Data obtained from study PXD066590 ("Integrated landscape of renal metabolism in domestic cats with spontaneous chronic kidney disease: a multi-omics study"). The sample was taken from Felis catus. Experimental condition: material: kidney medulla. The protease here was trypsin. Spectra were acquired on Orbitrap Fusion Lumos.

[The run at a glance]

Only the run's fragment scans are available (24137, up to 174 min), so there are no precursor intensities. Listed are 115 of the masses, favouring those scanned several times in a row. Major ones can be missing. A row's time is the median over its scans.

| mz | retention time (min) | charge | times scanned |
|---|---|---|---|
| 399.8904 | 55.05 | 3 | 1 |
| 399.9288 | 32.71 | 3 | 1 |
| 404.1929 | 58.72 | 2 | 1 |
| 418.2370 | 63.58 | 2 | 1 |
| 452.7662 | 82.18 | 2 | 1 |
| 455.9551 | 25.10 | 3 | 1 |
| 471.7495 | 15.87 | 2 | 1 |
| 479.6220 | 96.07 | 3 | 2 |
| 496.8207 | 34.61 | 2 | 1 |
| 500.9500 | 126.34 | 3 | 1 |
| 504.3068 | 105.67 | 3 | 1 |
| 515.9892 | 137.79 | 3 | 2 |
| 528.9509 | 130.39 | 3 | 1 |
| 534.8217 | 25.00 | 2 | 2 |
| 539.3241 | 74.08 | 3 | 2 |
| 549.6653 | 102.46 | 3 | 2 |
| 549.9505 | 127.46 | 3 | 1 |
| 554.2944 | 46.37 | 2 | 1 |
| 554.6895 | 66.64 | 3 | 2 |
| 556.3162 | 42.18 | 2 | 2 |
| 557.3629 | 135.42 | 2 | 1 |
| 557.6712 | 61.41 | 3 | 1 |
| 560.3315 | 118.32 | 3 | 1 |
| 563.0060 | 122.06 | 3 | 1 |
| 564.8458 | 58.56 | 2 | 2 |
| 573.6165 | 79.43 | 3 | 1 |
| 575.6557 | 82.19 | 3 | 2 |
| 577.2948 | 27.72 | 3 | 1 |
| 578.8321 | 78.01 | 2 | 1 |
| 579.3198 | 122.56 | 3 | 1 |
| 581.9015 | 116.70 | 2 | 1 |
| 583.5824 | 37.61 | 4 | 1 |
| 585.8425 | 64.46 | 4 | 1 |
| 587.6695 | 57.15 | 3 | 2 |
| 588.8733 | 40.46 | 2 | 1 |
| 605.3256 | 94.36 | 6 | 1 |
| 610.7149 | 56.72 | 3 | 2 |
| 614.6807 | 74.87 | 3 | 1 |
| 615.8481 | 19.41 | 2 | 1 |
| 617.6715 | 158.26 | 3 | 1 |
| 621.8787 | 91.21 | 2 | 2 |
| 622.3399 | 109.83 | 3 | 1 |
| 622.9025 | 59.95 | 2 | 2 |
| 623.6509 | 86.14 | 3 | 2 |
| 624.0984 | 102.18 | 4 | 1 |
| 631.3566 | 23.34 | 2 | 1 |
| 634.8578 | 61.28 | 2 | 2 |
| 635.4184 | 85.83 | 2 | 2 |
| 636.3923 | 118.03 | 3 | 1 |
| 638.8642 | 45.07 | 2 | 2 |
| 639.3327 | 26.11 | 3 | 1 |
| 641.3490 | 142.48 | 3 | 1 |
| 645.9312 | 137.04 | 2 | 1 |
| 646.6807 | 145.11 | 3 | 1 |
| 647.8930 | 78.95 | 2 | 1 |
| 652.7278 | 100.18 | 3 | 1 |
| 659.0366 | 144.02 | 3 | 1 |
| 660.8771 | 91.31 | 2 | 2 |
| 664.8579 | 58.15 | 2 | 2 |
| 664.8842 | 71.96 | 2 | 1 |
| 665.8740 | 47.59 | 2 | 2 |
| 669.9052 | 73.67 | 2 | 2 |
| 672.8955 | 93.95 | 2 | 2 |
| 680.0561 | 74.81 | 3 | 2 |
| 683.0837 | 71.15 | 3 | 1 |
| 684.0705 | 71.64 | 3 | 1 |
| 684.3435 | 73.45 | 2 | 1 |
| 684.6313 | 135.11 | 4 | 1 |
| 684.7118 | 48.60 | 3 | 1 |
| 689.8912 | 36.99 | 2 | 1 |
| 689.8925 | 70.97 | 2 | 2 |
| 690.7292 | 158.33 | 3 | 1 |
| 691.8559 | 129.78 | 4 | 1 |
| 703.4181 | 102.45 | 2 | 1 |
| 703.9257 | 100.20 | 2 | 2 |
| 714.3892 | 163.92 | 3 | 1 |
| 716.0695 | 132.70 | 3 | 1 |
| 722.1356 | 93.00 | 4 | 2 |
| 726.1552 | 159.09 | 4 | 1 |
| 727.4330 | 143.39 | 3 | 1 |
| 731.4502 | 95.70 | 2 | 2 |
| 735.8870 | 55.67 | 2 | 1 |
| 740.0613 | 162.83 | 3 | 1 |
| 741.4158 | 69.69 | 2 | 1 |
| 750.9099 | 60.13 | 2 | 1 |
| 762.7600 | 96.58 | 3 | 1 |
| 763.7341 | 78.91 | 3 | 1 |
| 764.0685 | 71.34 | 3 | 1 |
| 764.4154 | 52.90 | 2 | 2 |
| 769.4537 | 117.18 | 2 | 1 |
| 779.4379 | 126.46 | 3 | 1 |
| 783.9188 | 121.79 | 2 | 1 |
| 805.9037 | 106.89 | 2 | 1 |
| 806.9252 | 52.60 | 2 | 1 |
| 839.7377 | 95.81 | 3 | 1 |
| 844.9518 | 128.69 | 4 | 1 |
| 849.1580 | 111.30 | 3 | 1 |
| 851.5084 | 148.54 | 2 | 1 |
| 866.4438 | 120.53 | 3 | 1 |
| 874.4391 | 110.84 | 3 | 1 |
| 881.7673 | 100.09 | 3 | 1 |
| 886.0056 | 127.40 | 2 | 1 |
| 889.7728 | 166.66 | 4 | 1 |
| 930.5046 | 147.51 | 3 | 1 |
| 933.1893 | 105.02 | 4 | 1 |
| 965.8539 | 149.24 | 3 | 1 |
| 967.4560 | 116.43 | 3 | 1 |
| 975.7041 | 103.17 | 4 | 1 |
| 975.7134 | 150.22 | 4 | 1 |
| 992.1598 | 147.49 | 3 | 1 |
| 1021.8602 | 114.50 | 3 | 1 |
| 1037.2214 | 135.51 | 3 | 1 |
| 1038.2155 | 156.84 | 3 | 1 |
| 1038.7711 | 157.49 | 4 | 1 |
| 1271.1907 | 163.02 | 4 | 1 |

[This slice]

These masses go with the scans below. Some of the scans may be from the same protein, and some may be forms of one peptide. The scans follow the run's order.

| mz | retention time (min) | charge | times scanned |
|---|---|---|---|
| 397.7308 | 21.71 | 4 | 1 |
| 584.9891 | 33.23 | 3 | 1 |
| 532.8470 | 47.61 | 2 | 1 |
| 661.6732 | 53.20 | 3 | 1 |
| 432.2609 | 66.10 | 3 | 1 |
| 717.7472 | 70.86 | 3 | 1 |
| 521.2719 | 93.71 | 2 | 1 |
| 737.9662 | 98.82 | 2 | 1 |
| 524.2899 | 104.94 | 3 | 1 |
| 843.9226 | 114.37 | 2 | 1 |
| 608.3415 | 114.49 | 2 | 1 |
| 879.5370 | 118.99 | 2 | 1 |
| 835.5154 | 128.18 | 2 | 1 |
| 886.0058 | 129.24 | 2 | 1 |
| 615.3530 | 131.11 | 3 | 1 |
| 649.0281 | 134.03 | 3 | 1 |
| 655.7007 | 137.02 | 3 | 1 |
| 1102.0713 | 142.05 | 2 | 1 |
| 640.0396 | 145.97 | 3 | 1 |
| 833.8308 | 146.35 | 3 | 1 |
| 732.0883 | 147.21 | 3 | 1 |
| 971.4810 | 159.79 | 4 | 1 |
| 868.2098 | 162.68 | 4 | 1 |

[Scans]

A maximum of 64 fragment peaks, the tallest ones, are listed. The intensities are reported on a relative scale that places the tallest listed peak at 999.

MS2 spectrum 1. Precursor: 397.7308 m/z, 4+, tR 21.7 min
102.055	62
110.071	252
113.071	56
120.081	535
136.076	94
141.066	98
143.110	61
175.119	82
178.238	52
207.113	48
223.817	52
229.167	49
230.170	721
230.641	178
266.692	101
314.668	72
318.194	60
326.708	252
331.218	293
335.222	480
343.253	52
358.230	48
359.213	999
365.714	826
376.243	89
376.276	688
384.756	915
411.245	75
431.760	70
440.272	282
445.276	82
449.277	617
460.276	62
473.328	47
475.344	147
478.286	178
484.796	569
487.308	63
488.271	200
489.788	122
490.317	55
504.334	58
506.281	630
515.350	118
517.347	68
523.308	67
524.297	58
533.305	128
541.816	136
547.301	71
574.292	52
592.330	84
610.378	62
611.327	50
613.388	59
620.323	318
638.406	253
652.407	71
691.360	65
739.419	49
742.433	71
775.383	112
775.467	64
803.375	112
Top candidate: (+229.16)-EFNAEVHRK(+229.16) (almost certain)
Protein: Large ribosomal subunit protein uL18 (RPL5, A0ABI7XNL3)
Fragment matches: 102.055: imm(E), 110.071: imm(H), 120.081: imm(F), 223.817: y3+++, 230.170: cleaved tag, 266.692: y2++, 326.708: y3-NH3++, 331.218: a1+, 335.222: y3++, 359.213: b1+, 376.243: y4-NH3++, 376.276: y1+, 384.756: y4++, 440.272: y5-H2O++, 449.277: y5++, 478.286: a2+, 484.796: y6++, 488.271: b2-H2O+, 506.281: b2+, 515.350: y2-NH3+, 533.305: y7-NH3++, 541.816: y7++, 592.330: a3+, 620.323: b3+, 652.407: y3-NH3+, 691.360: b4+, 803.375: b5-NH3+

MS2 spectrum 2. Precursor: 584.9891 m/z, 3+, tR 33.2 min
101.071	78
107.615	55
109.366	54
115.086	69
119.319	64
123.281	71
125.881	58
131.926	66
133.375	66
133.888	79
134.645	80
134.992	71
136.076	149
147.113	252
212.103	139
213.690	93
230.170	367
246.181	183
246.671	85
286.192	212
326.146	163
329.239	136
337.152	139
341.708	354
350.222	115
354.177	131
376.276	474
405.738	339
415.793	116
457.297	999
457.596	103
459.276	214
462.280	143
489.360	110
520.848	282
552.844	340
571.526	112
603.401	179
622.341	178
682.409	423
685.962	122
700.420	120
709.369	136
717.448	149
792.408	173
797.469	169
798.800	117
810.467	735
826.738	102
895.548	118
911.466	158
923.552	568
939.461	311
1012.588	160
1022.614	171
Top candidate: (+229.16)-QTYSTEPNNLK(+229.16) (almost certain)
Protein: Large ribosomal subunit protein eL28 (RPL28, A0ABI7YMG0)
Fragment matches: 101.071: imm(Q), 136.076: imm(Y), 230.170: cleaved tag, 326.146: int(PNN), 376.276: y1+, 459.276: b2+, 489.360: y2+, 603.401: y3+, 622.341: b3+, 700.420: y4-NH3+, 709.369: b4+, 717.448: y4+, 792.408: b5-H2O+, 797.469: y5-NH3+, 911.466: a6+, 939.461: b6+

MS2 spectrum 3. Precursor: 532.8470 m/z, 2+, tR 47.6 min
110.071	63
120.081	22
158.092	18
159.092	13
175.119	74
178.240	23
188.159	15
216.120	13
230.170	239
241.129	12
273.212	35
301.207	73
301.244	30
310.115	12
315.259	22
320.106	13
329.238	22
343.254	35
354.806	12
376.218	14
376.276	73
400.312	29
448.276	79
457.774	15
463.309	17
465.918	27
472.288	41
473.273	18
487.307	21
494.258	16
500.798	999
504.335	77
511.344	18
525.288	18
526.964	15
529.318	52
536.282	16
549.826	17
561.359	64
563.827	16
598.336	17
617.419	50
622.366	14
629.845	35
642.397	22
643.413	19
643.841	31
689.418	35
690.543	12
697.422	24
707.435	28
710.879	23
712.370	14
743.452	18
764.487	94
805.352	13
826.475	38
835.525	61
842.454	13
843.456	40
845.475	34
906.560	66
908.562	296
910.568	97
Top candidate: unknown

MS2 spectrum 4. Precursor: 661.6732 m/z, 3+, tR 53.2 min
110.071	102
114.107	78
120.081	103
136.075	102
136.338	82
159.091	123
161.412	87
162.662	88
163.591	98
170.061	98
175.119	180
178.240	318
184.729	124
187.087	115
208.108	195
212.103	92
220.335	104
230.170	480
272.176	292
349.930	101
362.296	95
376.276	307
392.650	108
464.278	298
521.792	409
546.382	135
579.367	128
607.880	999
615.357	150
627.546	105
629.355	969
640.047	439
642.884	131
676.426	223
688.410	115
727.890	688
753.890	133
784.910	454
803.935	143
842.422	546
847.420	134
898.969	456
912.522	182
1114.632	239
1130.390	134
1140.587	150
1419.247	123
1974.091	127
Top candidate: not identified

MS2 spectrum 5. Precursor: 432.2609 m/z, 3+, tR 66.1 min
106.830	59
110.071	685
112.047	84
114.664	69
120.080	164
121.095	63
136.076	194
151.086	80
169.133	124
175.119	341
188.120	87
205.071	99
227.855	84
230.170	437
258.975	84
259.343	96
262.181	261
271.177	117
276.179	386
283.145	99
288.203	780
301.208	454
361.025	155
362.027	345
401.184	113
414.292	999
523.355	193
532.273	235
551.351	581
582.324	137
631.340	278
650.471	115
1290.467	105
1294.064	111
Top candidate: (+229.16)-ALHLVEDLR (almost certain)
Protein: SAM domain-containing protein (PPFIBP1, A0ABI7XI43)
Fragment matches: 110.071: imm(H), 175.119: y1+, 230.170: cleaved tag, 271.177: y2-NH3+, 276.179: b3++, 288.203: y2+, 301.208: b1+, 414.292: b2+, 523.355: a3+, 532.273: y4+, 551.351: b3+, 631.340: y5+

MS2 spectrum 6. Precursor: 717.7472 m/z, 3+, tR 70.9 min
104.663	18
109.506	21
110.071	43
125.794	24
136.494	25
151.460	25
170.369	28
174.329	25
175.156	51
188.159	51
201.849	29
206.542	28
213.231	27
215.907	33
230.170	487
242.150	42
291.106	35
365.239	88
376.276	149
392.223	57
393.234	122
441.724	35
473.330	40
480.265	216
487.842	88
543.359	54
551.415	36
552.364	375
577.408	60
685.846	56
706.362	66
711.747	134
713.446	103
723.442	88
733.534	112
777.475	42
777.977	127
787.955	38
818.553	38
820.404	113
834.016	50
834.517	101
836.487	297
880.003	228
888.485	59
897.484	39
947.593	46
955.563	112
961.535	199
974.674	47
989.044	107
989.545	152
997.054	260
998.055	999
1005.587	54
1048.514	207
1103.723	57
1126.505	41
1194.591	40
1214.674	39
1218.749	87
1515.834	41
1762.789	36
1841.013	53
Top candidate: (+229.16)-YSPENLDEQIK(+229.16)K(+229.16) (almost certain)
Protein: Acyl-CoA dehydrogenase family member 9 (ACAD9, A0ABI7WV79)
Fragment matches: 230.170: cleaved tag, 365.239: a1+, 376.276: y1+, 393.234: b1+, 480.265: b2+, 487.842: y4++, 543.359: y5-H2O++, 552.364: y5++, 706.362: b4+, 711.747: precursor-H2O+++, 723.442: y8++, 733.534: y2+, 787.955: y9++, 820.404: b5+, 836.487: y10++, 880.003: y11++, 888.485: b11++, 974.674: y4+, 1048.514: b7+, 1103.723: y5+, 1218.749: y6+

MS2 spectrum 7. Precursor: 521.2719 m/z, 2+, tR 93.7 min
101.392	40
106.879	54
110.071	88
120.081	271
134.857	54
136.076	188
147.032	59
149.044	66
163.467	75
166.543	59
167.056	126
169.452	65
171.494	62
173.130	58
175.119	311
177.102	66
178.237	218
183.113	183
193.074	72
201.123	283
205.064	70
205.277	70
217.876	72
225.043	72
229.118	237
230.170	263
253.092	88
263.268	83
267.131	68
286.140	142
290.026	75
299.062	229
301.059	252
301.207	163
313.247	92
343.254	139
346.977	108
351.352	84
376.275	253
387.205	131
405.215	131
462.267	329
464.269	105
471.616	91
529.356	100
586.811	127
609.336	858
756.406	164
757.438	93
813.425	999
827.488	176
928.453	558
Top candidate: none found

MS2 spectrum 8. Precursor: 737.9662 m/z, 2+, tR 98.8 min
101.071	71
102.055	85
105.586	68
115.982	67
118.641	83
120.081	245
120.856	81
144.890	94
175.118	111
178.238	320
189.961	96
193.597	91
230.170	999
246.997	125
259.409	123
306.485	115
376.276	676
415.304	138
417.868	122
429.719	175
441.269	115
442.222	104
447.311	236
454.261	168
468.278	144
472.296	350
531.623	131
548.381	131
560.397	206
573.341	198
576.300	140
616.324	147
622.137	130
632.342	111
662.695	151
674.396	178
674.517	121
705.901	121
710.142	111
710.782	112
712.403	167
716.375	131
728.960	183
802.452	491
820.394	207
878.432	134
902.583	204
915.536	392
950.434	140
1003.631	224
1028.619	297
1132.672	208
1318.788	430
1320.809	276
Top candidate: (+229.16)-LETTQILAK(+229.16) (almost certain)
Protein: Short chain dehydrogenase/reductase family 39U member 1 (SDR39U1, A0ABI7Y8B1)
Fragment matches: 101.071: imm(Q), 102.055: imm(E), 230.170: cleaved tag, 376.276: y1+, 447.311: y2+, 472.296: b2+, 560.397: y3+, 573.341: b3+, 674.396: b4+, 728.960: precursor-H2O++, 802.452: b5+, 902.583: y6+, 915.536: b6+, 1003.631: y7+, 1028.619: b7+, 1132.672: y8+

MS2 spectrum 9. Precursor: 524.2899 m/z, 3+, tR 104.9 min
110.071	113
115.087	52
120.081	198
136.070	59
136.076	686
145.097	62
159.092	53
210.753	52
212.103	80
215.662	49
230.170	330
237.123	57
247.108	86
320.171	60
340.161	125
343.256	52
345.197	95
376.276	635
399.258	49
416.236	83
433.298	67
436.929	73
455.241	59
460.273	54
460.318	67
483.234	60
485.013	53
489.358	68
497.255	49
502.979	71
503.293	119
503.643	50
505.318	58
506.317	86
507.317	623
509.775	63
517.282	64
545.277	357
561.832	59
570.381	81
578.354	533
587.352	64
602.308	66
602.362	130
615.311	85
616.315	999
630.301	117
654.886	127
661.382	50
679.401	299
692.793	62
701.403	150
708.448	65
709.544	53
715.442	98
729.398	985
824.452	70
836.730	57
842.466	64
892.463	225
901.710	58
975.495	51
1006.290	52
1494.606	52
Top candidate: (+229.16)-DAEALYTAMK(+229.16) (almost certain)
Protein: Annexin (ANXA6, A0ABI7Y8N5)
Fragment matches: 136.076: imm(Y), 230.170: cleaved tag, 345.197: b1+, 376.276: y1+, 416.236: b2+, 507.317: y2+, 517.282: a3+, 545.277: b3+, 578.354: y3+, 616.315: b4+, 679.401: y4+, 701.403: a5+, 729.398: b5+, 824.452: y5-H2O+, 842.466: y5+, 892.463: b6+, 975.495: b7-H2O+

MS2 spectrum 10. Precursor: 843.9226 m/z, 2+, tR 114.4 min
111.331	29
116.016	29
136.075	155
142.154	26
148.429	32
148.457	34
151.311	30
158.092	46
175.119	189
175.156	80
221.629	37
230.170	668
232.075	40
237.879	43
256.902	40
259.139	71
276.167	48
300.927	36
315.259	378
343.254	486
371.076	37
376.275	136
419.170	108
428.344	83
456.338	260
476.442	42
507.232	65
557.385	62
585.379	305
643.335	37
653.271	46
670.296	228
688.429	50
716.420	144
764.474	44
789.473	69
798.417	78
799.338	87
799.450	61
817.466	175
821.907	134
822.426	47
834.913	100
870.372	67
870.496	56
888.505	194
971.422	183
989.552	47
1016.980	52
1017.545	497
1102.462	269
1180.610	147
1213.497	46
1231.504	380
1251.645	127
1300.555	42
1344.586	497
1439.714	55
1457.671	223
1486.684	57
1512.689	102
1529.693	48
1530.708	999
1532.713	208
Top candidate: (+229.16)-LIEMTAEYAC(+57.02)TR (almost certain)
Protein: Acyl-CoA dehydrogenase family member 9 (ACAD9, A0ABI7WV79)
Fragment matches: 136.075: imm(Y), 158.092: y1-NH3+, 175.119: y1+, 230.170: cleaved tag, 232.075: int(AC(+57.02)), 259.139: y2-NH3+, 276.167: y2+, 315.259: a1+, 343.254: b1+, 419.170: y3-NH3+, 428.344: a2+, 456.338: b2+, 507.232: y4+, 557.385: a3+, 585.379: b3+, 653.271: y5-NH3+, 670.296: y5+, 688.429: a4+, 716.420: b4+, 789.473: a5+, 799.338: y6+, 799.450: b5-H2O+, 817.466: b5+, 834.913: precursor-H2O++, 870.372: y7+, 870.496: b6-H2O+, 888.505: b6+, 971.422: y8+, 989.552: a7+, 1017.545: b7+, 1102.462: y9+, 1180.610: b8+, 1213.497: y10-H2O+, 1231.504: y10+, 1251.645: b9+, 1344.586: y11+

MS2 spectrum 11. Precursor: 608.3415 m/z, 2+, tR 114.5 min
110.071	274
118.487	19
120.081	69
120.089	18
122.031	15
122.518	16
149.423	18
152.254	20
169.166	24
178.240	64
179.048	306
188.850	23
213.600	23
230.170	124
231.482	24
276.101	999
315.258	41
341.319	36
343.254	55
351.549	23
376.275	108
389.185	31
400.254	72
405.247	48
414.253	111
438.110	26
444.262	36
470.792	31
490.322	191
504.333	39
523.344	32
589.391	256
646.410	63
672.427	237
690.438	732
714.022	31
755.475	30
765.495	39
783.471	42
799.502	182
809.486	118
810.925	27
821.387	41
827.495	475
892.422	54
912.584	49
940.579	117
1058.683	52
Top candidate: (+229.16)-LFVTHIPC(+57.02) (almost certain)
Protein: Sulfotransferase (LOC101091113, A0ABI7XJ22)
Fragment matches: 110.071: imm(H), 120.081: imm(F), 179.048: y1+, 230.170: cleaved tag, 276.101: y2+, 315.258: a1+, 343.254: b1+, 389.185: y3+, 405.247: b5-H2O++, 414.253: b5++, 470.792: b6++, 490.322: b2+, 589.391: b3+, 672.427: b4-H2O+, 690.438: b4+, 799.502: a5+, 809.486: b5-H2O+, 827.495: b5+, 912.584: a6+, 940.579: b6+

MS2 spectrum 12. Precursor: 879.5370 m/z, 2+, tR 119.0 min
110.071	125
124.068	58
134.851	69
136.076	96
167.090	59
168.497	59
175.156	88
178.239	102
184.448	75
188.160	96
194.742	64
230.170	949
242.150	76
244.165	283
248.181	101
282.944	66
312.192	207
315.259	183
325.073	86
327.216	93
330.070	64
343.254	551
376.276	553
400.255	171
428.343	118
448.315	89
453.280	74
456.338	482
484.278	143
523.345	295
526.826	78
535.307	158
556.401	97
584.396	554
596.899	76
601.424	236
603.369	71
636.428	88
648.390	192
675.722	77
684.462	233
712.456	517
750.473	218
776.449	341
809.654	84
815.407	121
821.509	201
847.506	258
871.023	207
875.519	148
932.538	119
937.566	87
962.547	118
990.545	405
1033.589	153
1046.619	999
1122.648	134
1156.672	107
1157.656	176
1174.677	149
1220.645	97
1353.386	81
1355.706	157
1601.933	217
Top candidate: (+229.16)-LLQQPQAGGIFK(+229.16) (almost certain)
Protein: Regucalcin (RGN, A0ABI7W8U4)
Fragment matches: 230.170: cleaved tag, 242.150: int(LQ), 315.259: a1+, 343.254: b1+, 376.276: y1+, 428.343: a2+, 456.338: b2+, 523.345: y2+, 556.401: a3+, 584.396: b3+, 636.428: y3+, 684.462: a4+, 712.456: b4+, 750.473: y5+, 821.509: y6+, 871.023: precursor-NH3++, 932.538: y7-NH3+, 937.566: b6+, 1046.619: y8+, 1122.648: b9+, 1157.656: y9-NH3+, 1174.677: y9+

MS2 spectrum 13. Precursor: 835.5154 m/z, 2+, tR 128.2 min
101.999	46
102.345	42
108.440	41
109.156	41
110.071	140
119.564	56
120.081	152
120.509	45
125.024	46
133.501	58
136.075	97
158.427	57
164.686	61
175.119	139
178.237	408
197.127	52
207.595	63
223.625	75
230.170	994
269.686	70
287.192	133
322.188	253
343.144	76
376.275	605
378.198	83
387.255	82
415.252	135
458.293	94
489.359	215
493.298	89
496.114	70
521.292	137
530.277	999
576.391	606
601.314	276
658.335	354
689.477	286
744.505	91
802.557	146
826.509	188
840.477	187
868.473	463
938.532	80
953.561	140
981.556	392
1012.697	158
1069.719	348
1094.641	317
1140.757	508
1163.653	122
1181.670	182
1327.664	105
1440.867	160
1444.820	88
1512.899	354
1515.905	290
Top candidate: (+229.16)-GQDAGPLLISLK(+229.16) (almost certain)
Protein: Coronin (CORO1A, A0ABI7ZW80)
Fragment matches: 230.170: cleaved tag, 287.192: b1+, 376.275: y1+, 387.255: a2+, 415.252: b2+, 489.359: y2+, 530.277: b3+, 576.391: y3+, 601.314: b4+, 658.335: b5+, 689.477: y4+, 802.557: y5+, 826.509: precursor-H2O++, 840.477: a7+, 868.473: b7+, 953.561: a8+, 981.556: b8+, 1012.697: y7+, 1069.719: y8+, 1094.641: b9+, 1140.757: y9+, 1163.653: b10-H2O+, 1181.670: b10+

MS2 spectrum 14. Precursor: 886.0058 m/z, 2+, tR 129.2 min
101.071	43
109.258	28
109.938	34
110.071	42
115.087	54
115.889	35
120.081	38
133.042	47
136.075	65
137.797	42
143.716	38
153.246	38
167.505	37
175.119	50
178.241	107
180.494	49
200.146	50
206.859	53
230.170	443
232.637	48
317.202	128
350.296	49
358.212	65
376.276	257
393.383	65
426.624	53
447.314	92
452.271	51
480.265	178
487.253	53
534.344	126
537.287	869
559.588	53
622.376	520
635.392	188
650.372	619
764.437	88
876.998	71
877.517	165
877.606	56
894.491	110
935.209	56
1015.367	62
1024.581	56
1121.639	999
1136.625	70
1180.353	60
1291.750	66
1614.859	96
Top candidate: (+229.16)-SYGIPFIETSAK(+229.16) (almost certain)
Protein: KRAS proto-oncogene, GTPase (KRAS, A0ABI7XVY9)
Fragment matches: 120.081: imm(F), 136.075: imm(Y), 230.170: cleaved tag, 317.202: b1+, 358.212: int(IPF), 376.276: y1+, 447.314: y2+, 452.271: a2+, 480.265: b2+, 487.253: int(PFIE), 534.344: y3+, 537.287: b3+, 622.376: a4+, 635.392: y4+, 650.372: b4+, 764.437: y5+, 876.998: precursor-H2O++, 877.517: y6+, 894.491: b6+, 1024.581: y7+, 1121.639: y8+, 1136.625: b8+, 1291.750: y10+

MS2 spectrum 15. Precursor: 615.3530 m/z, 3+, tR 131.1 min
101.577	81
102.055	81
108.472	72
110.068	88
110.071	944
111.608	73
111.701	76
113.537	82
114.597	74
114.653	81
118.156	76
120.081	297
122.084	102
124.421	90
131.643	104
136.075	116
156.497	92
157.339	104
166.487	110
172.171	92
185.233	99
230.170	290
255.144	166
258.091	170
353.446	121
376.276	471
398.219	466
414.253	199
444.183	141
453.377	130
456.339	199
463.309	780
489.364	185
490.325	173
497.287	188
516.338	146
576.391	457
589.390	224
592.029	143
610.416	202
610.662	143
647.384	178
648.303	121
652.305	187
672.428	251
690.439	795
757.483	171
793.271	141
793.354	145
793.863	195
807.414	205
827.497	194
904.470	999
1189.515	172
Against scan 11, this peptide measures about 628.37 Da heavier. The peaks in common include scan 11's b2+, b3+, b4+, b5+ and b5++. Shifted by that mass: that scan's y1+ to 807.414 (y6+ here), y2+ to 904.470 (y7+ here).
Top candidate: (+229.16)-LFVTHIPC(+57.02)YLVPR (almost certain)
Protein: Sulfotransferase (LOC101091113, A0ABI7XJ22)
Fragment matches: 110.071: imm(H), 120.081: imm(F), 136.075: imm(Y), 230.170: cleaved tag, 255.144: y2-NH3+, 258.091: int(PC(+57.02)), 414.253: b5++, 490.325: b2+, 589.390: b3+, 647.384: y5+, 672.428: b4-H2O+, 690.439: b4+, 807.414: y6+, 827.497: b5+, 904.470: y7+

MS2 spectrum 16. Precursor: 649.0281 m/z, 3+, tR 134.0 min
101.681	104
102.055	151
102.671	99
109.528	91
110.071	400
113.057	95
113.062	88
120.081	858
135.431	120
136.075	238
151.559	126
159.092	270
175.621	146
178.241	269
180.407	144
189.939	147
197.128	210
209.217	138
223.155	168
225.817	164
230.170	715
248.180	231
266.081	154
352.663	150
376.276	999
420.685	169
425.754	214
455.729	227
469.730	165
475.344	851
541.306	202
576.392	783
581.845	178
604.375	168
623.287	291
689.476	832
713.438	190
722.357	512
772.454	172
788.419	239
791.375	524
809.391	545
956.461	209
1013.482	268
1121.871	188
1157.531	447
Top candidate: (+229.16)-DYDVSFGSGVLTVK(+229.16) (almost certain)
Protein: Tight junction protein 2 (TJP2, A0ABI7ZKL8)
Fragment matches: 120.081: imm(F), 136.075: imm(Y), 230.170: cleaved tag, 376.276: y1+, 475.344: y2+, 576.392: y3+, 623.287: b3+, 689.476: y4+, 722.357: b4+, 791.375: b5-H2O+, 809.391: b5+, 956.461: b6+, 1013.482: b7+, 1157.531: b9+

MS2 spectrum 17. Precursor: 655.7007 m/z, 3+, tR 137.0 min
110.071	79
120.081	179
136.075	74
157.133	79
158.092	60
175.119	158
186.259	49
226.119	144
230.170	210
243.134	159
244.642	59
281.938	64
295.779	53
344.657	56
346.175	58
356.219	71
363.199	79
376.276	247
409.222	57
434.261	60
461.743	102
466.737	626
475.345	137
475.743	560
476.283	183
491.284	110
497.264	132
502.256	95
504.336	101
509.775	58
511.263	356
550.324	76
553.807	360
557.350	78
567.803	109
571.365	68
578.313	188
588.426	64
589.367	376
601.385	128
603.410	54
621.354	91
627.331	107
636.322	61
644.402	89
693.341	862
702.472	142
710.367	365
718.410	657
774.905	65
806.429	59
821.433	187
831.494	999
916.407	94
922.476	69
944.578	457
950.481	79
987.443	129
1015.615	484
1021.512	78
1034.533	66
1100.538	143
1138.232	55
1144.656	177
Top candidate: GFGSDK(+229.16)EAILELITSR (almost certain)
Protein: Annexin (ANXA6, A0ABI7Y8N5)
Fragment matches: 120.081: imm(F), 158.092: y1-NH3+, 175.119: y1+, 230.170: cleaved tag, 243.134: int(LE), 346.175: y3-NH3+, 356.219: int(ILE), 363.199: y3+, 466.737: b7-H2O++, 475.743: b7++, 476.283: y4+, 502.256: b8-H2O++, 511.263: b8++, 567.803: b9++, 589.367: y5+, 718.410: y6+, 821.433: b6+, 831.494: y7+, 944.578: y8+, 950.481: b7+, 1015.615: y9+, 1021.512: b8+, 1144.656: y10+

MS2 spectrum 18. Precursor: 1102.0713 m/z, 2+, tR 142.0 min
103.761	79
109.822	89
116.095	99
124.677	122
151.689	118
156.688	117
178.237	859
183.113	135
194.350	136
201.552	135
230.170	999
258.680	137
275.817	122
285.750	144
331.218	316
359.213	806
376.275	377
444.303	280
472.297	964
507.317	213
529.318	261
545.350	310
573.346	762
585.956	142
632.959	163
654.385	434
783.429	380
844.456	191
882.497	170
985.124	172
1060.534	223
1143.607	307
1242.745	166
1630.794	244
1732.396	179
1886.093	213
Top candidate: (+229.16)-ELTPSSTDNFVEFMK(+229.16) (almost certain)
Protein: Sulfotransferase (LOC101091113, A0ABI7XJ22)
Fragment matches: 230.170: cleaved tag, 331.218: a1+, 359.213: b1+, 376.275: y1+, 444.303: a2+, 472.297: b2+, 507.317: y2+, 545.350: a3+, 573.346: b3+, 654.385: y3+, 783.429: y4+, 844.456: b6+, 882.497: y5+, 1060.534: b8+, 1143.607: y7+, 1630.794: y12+

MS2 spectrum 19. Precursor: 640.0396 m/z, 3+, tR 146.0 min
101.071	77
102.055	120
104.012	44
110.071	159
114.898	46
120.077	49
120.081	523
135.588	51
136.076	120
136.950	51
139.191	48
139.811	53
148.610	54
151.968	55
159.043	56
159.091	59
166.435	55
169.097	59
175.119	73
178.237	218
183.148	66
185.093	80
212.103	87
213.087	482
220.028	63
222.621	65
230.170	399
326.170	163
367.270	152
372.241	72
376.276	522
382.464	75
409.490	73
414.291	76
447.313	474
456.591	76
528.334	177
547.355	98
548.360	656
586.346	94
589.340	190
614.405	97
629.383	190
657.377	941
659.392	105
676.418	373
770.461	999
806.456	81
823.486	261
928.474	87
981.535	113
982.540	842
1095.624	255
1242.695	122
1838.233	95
Top candidate: (+229.16)-LANELPDLFQTAK(+229.16) (almost certain)
Protein: Tight junction protein 2 (TJP2, A0ABI7ZKL8)
Fragment matches: 101.071: imm(Q), 102.055: imm(E), 120.081: imm(F), 185.093: int(PD-CO), 213.087: int(PD), 230.170: cleaved tag, 326.170: int(LPD), 376.276: y1+, 414.291: b2+, 447.313: y2+, 528.334: b3+, 548.360: y3+, 629.383: a4+, 657.377: b4+, 659.392: y4-NH3+, 676.418: y4+, 770.461: b5+, 806.456: y5-NH3+, 823.486: y5+, 982.540: b7+, 1095.624: b8+, 1242.695: b9+

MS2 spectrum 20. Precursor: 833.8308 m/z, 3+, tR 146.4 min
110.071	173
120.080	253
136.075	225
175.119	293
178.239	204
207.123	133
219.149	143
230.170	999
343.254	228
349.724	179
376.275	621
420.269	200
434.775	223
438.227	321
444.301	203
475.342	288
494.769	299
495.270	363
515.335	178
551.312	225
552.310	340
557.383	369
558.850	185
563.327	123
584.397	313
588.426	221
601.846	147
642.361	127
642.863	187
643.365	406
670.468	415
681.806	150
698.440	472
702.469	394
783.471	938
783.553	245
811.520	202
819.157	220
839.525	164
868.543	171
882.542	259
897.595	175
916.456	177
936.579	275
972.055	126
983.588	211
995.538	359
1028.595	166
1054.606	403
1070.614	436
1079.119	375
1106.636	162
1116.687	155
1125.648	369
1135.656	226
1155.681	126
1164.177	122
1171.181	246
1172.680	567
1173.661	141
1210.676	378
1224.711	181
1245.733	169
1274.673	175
Top candidate: (+229.16)-LTILLNEEVESGK(+229.16)EVVLR (almost certain)
Protein: Platelet endothelial cell adhesion molecule (PECAM1, A0ABI7ZV61)
Fragment matches: 175.119: y1+, 230.170: cleaved tag, 343.254: b1+, 444.301: b2+, 515.335: y7++, 557.383: b3+, 558.850: y8++, 670.468: b4+, 783.553: b5+, 897.595: b6+, 972.055: y15++, 1028.595: y16++, 1070.614: y17-NH3++, 1079.119: y17++, 1106.636: b16++, 1116.687: y8+, 1155.681: b8+, 1245.733: y9+

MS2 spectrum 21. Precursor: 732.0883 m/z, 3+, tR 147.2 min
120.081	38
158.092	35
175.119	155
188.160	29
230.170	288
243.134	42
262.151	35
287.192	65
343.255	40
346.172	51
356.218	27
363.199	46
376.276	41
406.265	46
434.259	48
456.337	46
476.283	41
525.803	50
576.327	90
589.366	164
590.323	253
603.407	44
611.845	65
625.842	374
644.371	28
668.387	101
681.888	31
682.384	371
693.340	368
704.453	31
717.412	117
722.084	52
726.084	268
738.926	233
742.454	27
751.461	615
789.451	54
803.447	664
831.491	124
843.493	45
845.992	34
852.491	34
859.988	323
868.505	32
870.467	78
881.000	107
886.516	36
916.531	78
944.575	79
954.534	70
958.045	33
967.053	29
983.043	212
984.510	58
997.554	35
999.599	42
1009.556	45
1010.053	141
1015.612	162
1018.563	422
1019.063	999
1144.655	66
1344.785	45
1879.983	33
Relative to scan 17, this peptide measures about 229.16 Da heavier. Shared peaks include scan 17's y1+, y3+, y4+, y5+, y7+, y8+, y9+ and y10+. Moved by the same mass, divided by the ion's charge: scan 17's b7++ to 590.323, b8++ to 625.842, b9++ to 682.384.
Top candidate: (+229.16)-GFGSDK(+229.16)EAILELITSR (almost certain)
Protein: Annexin (ANXA6, A0ABI7Y8N5)
Fragment matches: 120.081: imm(F), 158.092: y1-NH3+, 175.119: y1+, 230.170: cleaved tag, 243.134: int(LE), 262.151: y2+, 287.192: b1+, 346.172: y3-NH3+, 356.218: int(ILE), 363.199: y3+, 406.265: a2+, 434.259: b2+, 476.283: y4+, 525.803: b6++, 589.366: y5+, 590.323: b7++, 625.842: b8++, 682.384: b9++, 693.340: b5+, 726.084: precursor-H2O+++, 738.926: b10++, 742.454: y11-H2O++, 751.461: y11++, 803.447: b11++, 831.491: y7+, 843.493: y13-H2O++, 852.491: y13++, 859.988: b12++, 881.000: y14++, 916.531: b13++, 944.575: y8+, 954.534: y15++, 958.045: b14-H2O++, 967.053: b14++, 1015.612: y9+, 1144.655: y10+

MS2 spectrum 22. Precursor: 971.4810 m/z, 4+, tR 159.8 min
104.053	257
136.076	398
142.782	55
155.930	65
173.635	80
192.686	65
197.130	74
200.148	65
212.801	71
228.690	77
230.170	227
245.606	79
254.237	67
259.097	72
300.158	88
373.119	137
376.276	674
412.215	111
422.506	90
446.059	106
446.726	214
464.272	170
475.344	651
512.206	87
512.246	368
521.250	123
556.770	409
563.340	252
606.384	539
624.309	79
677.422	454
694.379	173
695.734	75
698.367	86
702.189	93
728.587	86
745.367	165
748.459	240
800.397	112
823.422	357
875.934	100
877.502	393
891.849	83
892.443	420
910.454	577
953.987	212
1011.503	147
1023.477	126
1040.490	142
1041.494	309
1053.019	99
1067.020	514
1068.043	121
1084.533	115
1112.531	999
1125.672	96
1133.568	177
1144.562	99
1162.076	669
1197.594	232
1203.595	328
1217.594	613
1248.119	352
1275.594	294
Top candidate: (+229.16)-AYVMESMAYLTAGMLDRPGFPDC(+57.02)SIEAAMVK(+229.16) (almost certain)
Protein: Acyl-CoA dehydrogenase family member 9 (ACAD9, A0ABI7WV79)
Fragment matches: 104.053: imm(M), 136.076: imm(Y), 230.170: cleaved tag, 373.119: int(PDC(+57.02)), 376.276: y1+, 464.272: b2+, 475.344: y2+, 563.340: b3+, 606.384: y3+, 677.422: y4+, 694.379: b4+, 748.459: y5+, 823.422: b5+, 875.934: y14++, 877.502: y6+, 892.443: b6-H2O+, 910.454: b6+, 953.987: y15++, 1011.503: y16++, 1023.477: b7-H2O+, 1041.494: b7+, 1067.020: b17++, 1068.043: y17++, 1084.533: a8+, 1112.531: b8+, 1133.568: y18++, 1162.076: y19++, 1197.594: y20++, 1217.594: b20++, 1248.119: y21++, 1275.594: b9+

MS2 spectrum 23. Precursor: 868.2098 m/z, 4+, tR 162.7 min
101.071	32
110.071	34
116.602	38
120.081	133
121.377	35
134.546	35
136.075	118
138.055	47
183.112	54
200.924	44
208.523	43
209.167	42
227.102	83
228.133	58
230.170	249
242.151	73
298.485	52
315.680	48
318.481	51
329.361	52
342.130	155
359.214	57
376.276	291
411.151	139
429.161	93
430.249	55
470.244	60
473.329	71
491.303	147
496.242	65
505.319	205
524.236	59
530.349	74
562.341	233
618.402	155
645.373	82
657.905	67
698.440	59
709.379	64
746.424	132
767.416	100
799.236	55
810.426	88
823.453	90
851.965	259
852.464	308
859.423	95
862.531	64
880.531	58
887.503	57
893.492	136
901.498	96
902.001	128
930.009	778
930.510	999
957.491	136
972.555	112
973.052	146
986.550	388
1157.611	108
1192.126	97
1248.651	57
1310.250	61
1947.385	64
Top candidate: (+229.16)-ESLLEEFREVALGVGIPEDSIFTM(+15.99)ADK(+229.16) (almost certain)
Protein: Protein AMBP (AMBP, E1CJT2)
Fragment matches: 120.081: imm(F), 227.102: int(PE), 230.170: cleaved tag, 242.151: int(ALG), 342.130: int(PED), 359.214: b1+, 376.276: y1+, 429.161: int(PEDS), 470.244: y6-H2O++, 491.303: y2+, 562.341: y3+, 645.373: y4-CH4SO+, 709.379: y4+, 746.424: y5-CH4SO+, 810.426: y5+, 823.453: b12++, 851.965: b13++, 852.464: b13++ 13C, 893.492: y6-CH4SO+, 901.498: b14++, 902.001: b14++ 13C, 930.009: b15++, 930.510: b15++ 13C, 957.491: y6+, 986.550: b16++, 1157.611: y8+, 1192.126: b20-NH3++, 1248.651: b21-NH3++

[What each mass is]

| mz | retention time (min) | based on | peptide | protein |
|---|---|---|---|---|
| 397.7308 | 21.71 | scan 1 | (+229.16)-EFNAEVHRK(+229.16) | RPL5 |
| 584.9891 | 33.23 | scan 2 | (+229.16)-QTYSTEPNNLK(+229.16) | RPL28 |
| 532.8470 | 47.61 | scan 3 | unknown | - |
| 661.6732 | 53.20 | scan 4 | unknown | - |
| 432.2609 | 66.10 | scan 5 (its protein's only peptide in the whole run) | (+229.16)-ALHLVEDLR | PPFIBP1 (rests on one peptide) |
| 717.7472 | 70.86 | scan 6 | (+229.16)-YSPENLDEQIK(+229.16)K(+229.16) | ACAD9 |
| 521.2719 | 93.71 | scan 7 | unknown | - |
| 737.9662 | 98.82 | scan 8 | (+229.16)-LETTQILAK(+229.16) | SDR39U1 |
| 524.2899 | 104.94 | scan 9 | (+229.16)-DAEALYTAMK(+229.16) | ANXA6 |
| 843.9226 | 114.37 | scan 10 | (+229.16)-LIEMTAEYAC(+57.02)TR | ACAD9 |
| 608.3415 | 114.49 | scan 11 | (+229.16)-LFVTHIPC(+57.02) | Sulfotransferase (A0ABI7XJ22) |
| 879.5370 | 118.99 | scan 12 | (+229.16)-LLQQPQAGGIFK(+229.16) | RGN |
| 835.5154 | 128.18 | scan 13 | (+229.16)-GQDAGPLLISLK(+229.16) | CORO1A |
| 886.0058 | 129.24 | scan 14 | (+229.16)-SYGIPFIETSAK(+229.16) | KRAS |
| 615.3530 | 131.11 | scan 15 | (+229.16)-LFVTHIPC(+57.02)YLVPR | Sulfotransferase (A0ABI7XJ22) |
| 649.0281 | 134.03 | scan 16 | (+229.16)-DYDVSFGSGVLTVK(+229.16) | TJP2 |
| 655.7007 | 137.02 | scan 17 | GFGSDK(+229.16)EAILELITSR | ANXA6 |
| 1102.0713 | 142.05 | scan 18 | (+229.16)-ELTPSSTDNFVEFMK(+229.16) | Sulfotransferase (A0ABI7XJ22) |
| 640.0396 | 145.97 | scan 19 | (+229.16)-LANELPDLFQTAK(+229.16) | TJP2 |
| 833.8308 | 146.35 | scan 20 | (+229.16)-LTILLNEEVESGK(+229.16)EVVLR | PECAM1 |
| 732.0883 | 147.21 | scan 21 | (+229.16)-GFGSDK(+229.16)EAILELITSR | ANXA6 |
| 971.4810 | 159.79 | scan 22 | (+229.16)-AYVMESMAYLTAGMLDRPGFPDC(+57.02)SIEAAMVK(+229.16) | ACAD9 |
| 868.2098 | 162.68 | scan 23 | (+229.16)-ESLLEEFREVALGVGIPEDSIFTM(+15.99)ADK(+229.16) | AMBP |

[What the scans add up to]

- Scans 6, 10 and 22: 3 peptides of Acyl-CoA dehydrogenase family member 9 (ACAD9, A0ABI7WV79). These scans cover residues 318-329, 353-383 and 589-600 of its 621 residues.
- Scans 9, 17 and 21: 2 peptides of Annexin (ANXA6, A0ABI7Y8N5). These scans cover residues 92-117 of its 734 residues.
- Scans 11, 15 and 18: 3 peptides of Sulfotransferase (LOC101091113, A0ABI7XJ22). These scans cover residues 114-126 and 155-169 of its 308 residues.
- Scans 16 and 19: 2 peptides of Tight junction protein 2 (TJP2, A0ABI7ZKL8). These scans cover residues 47-60 and 843-855 of its 1286 residues.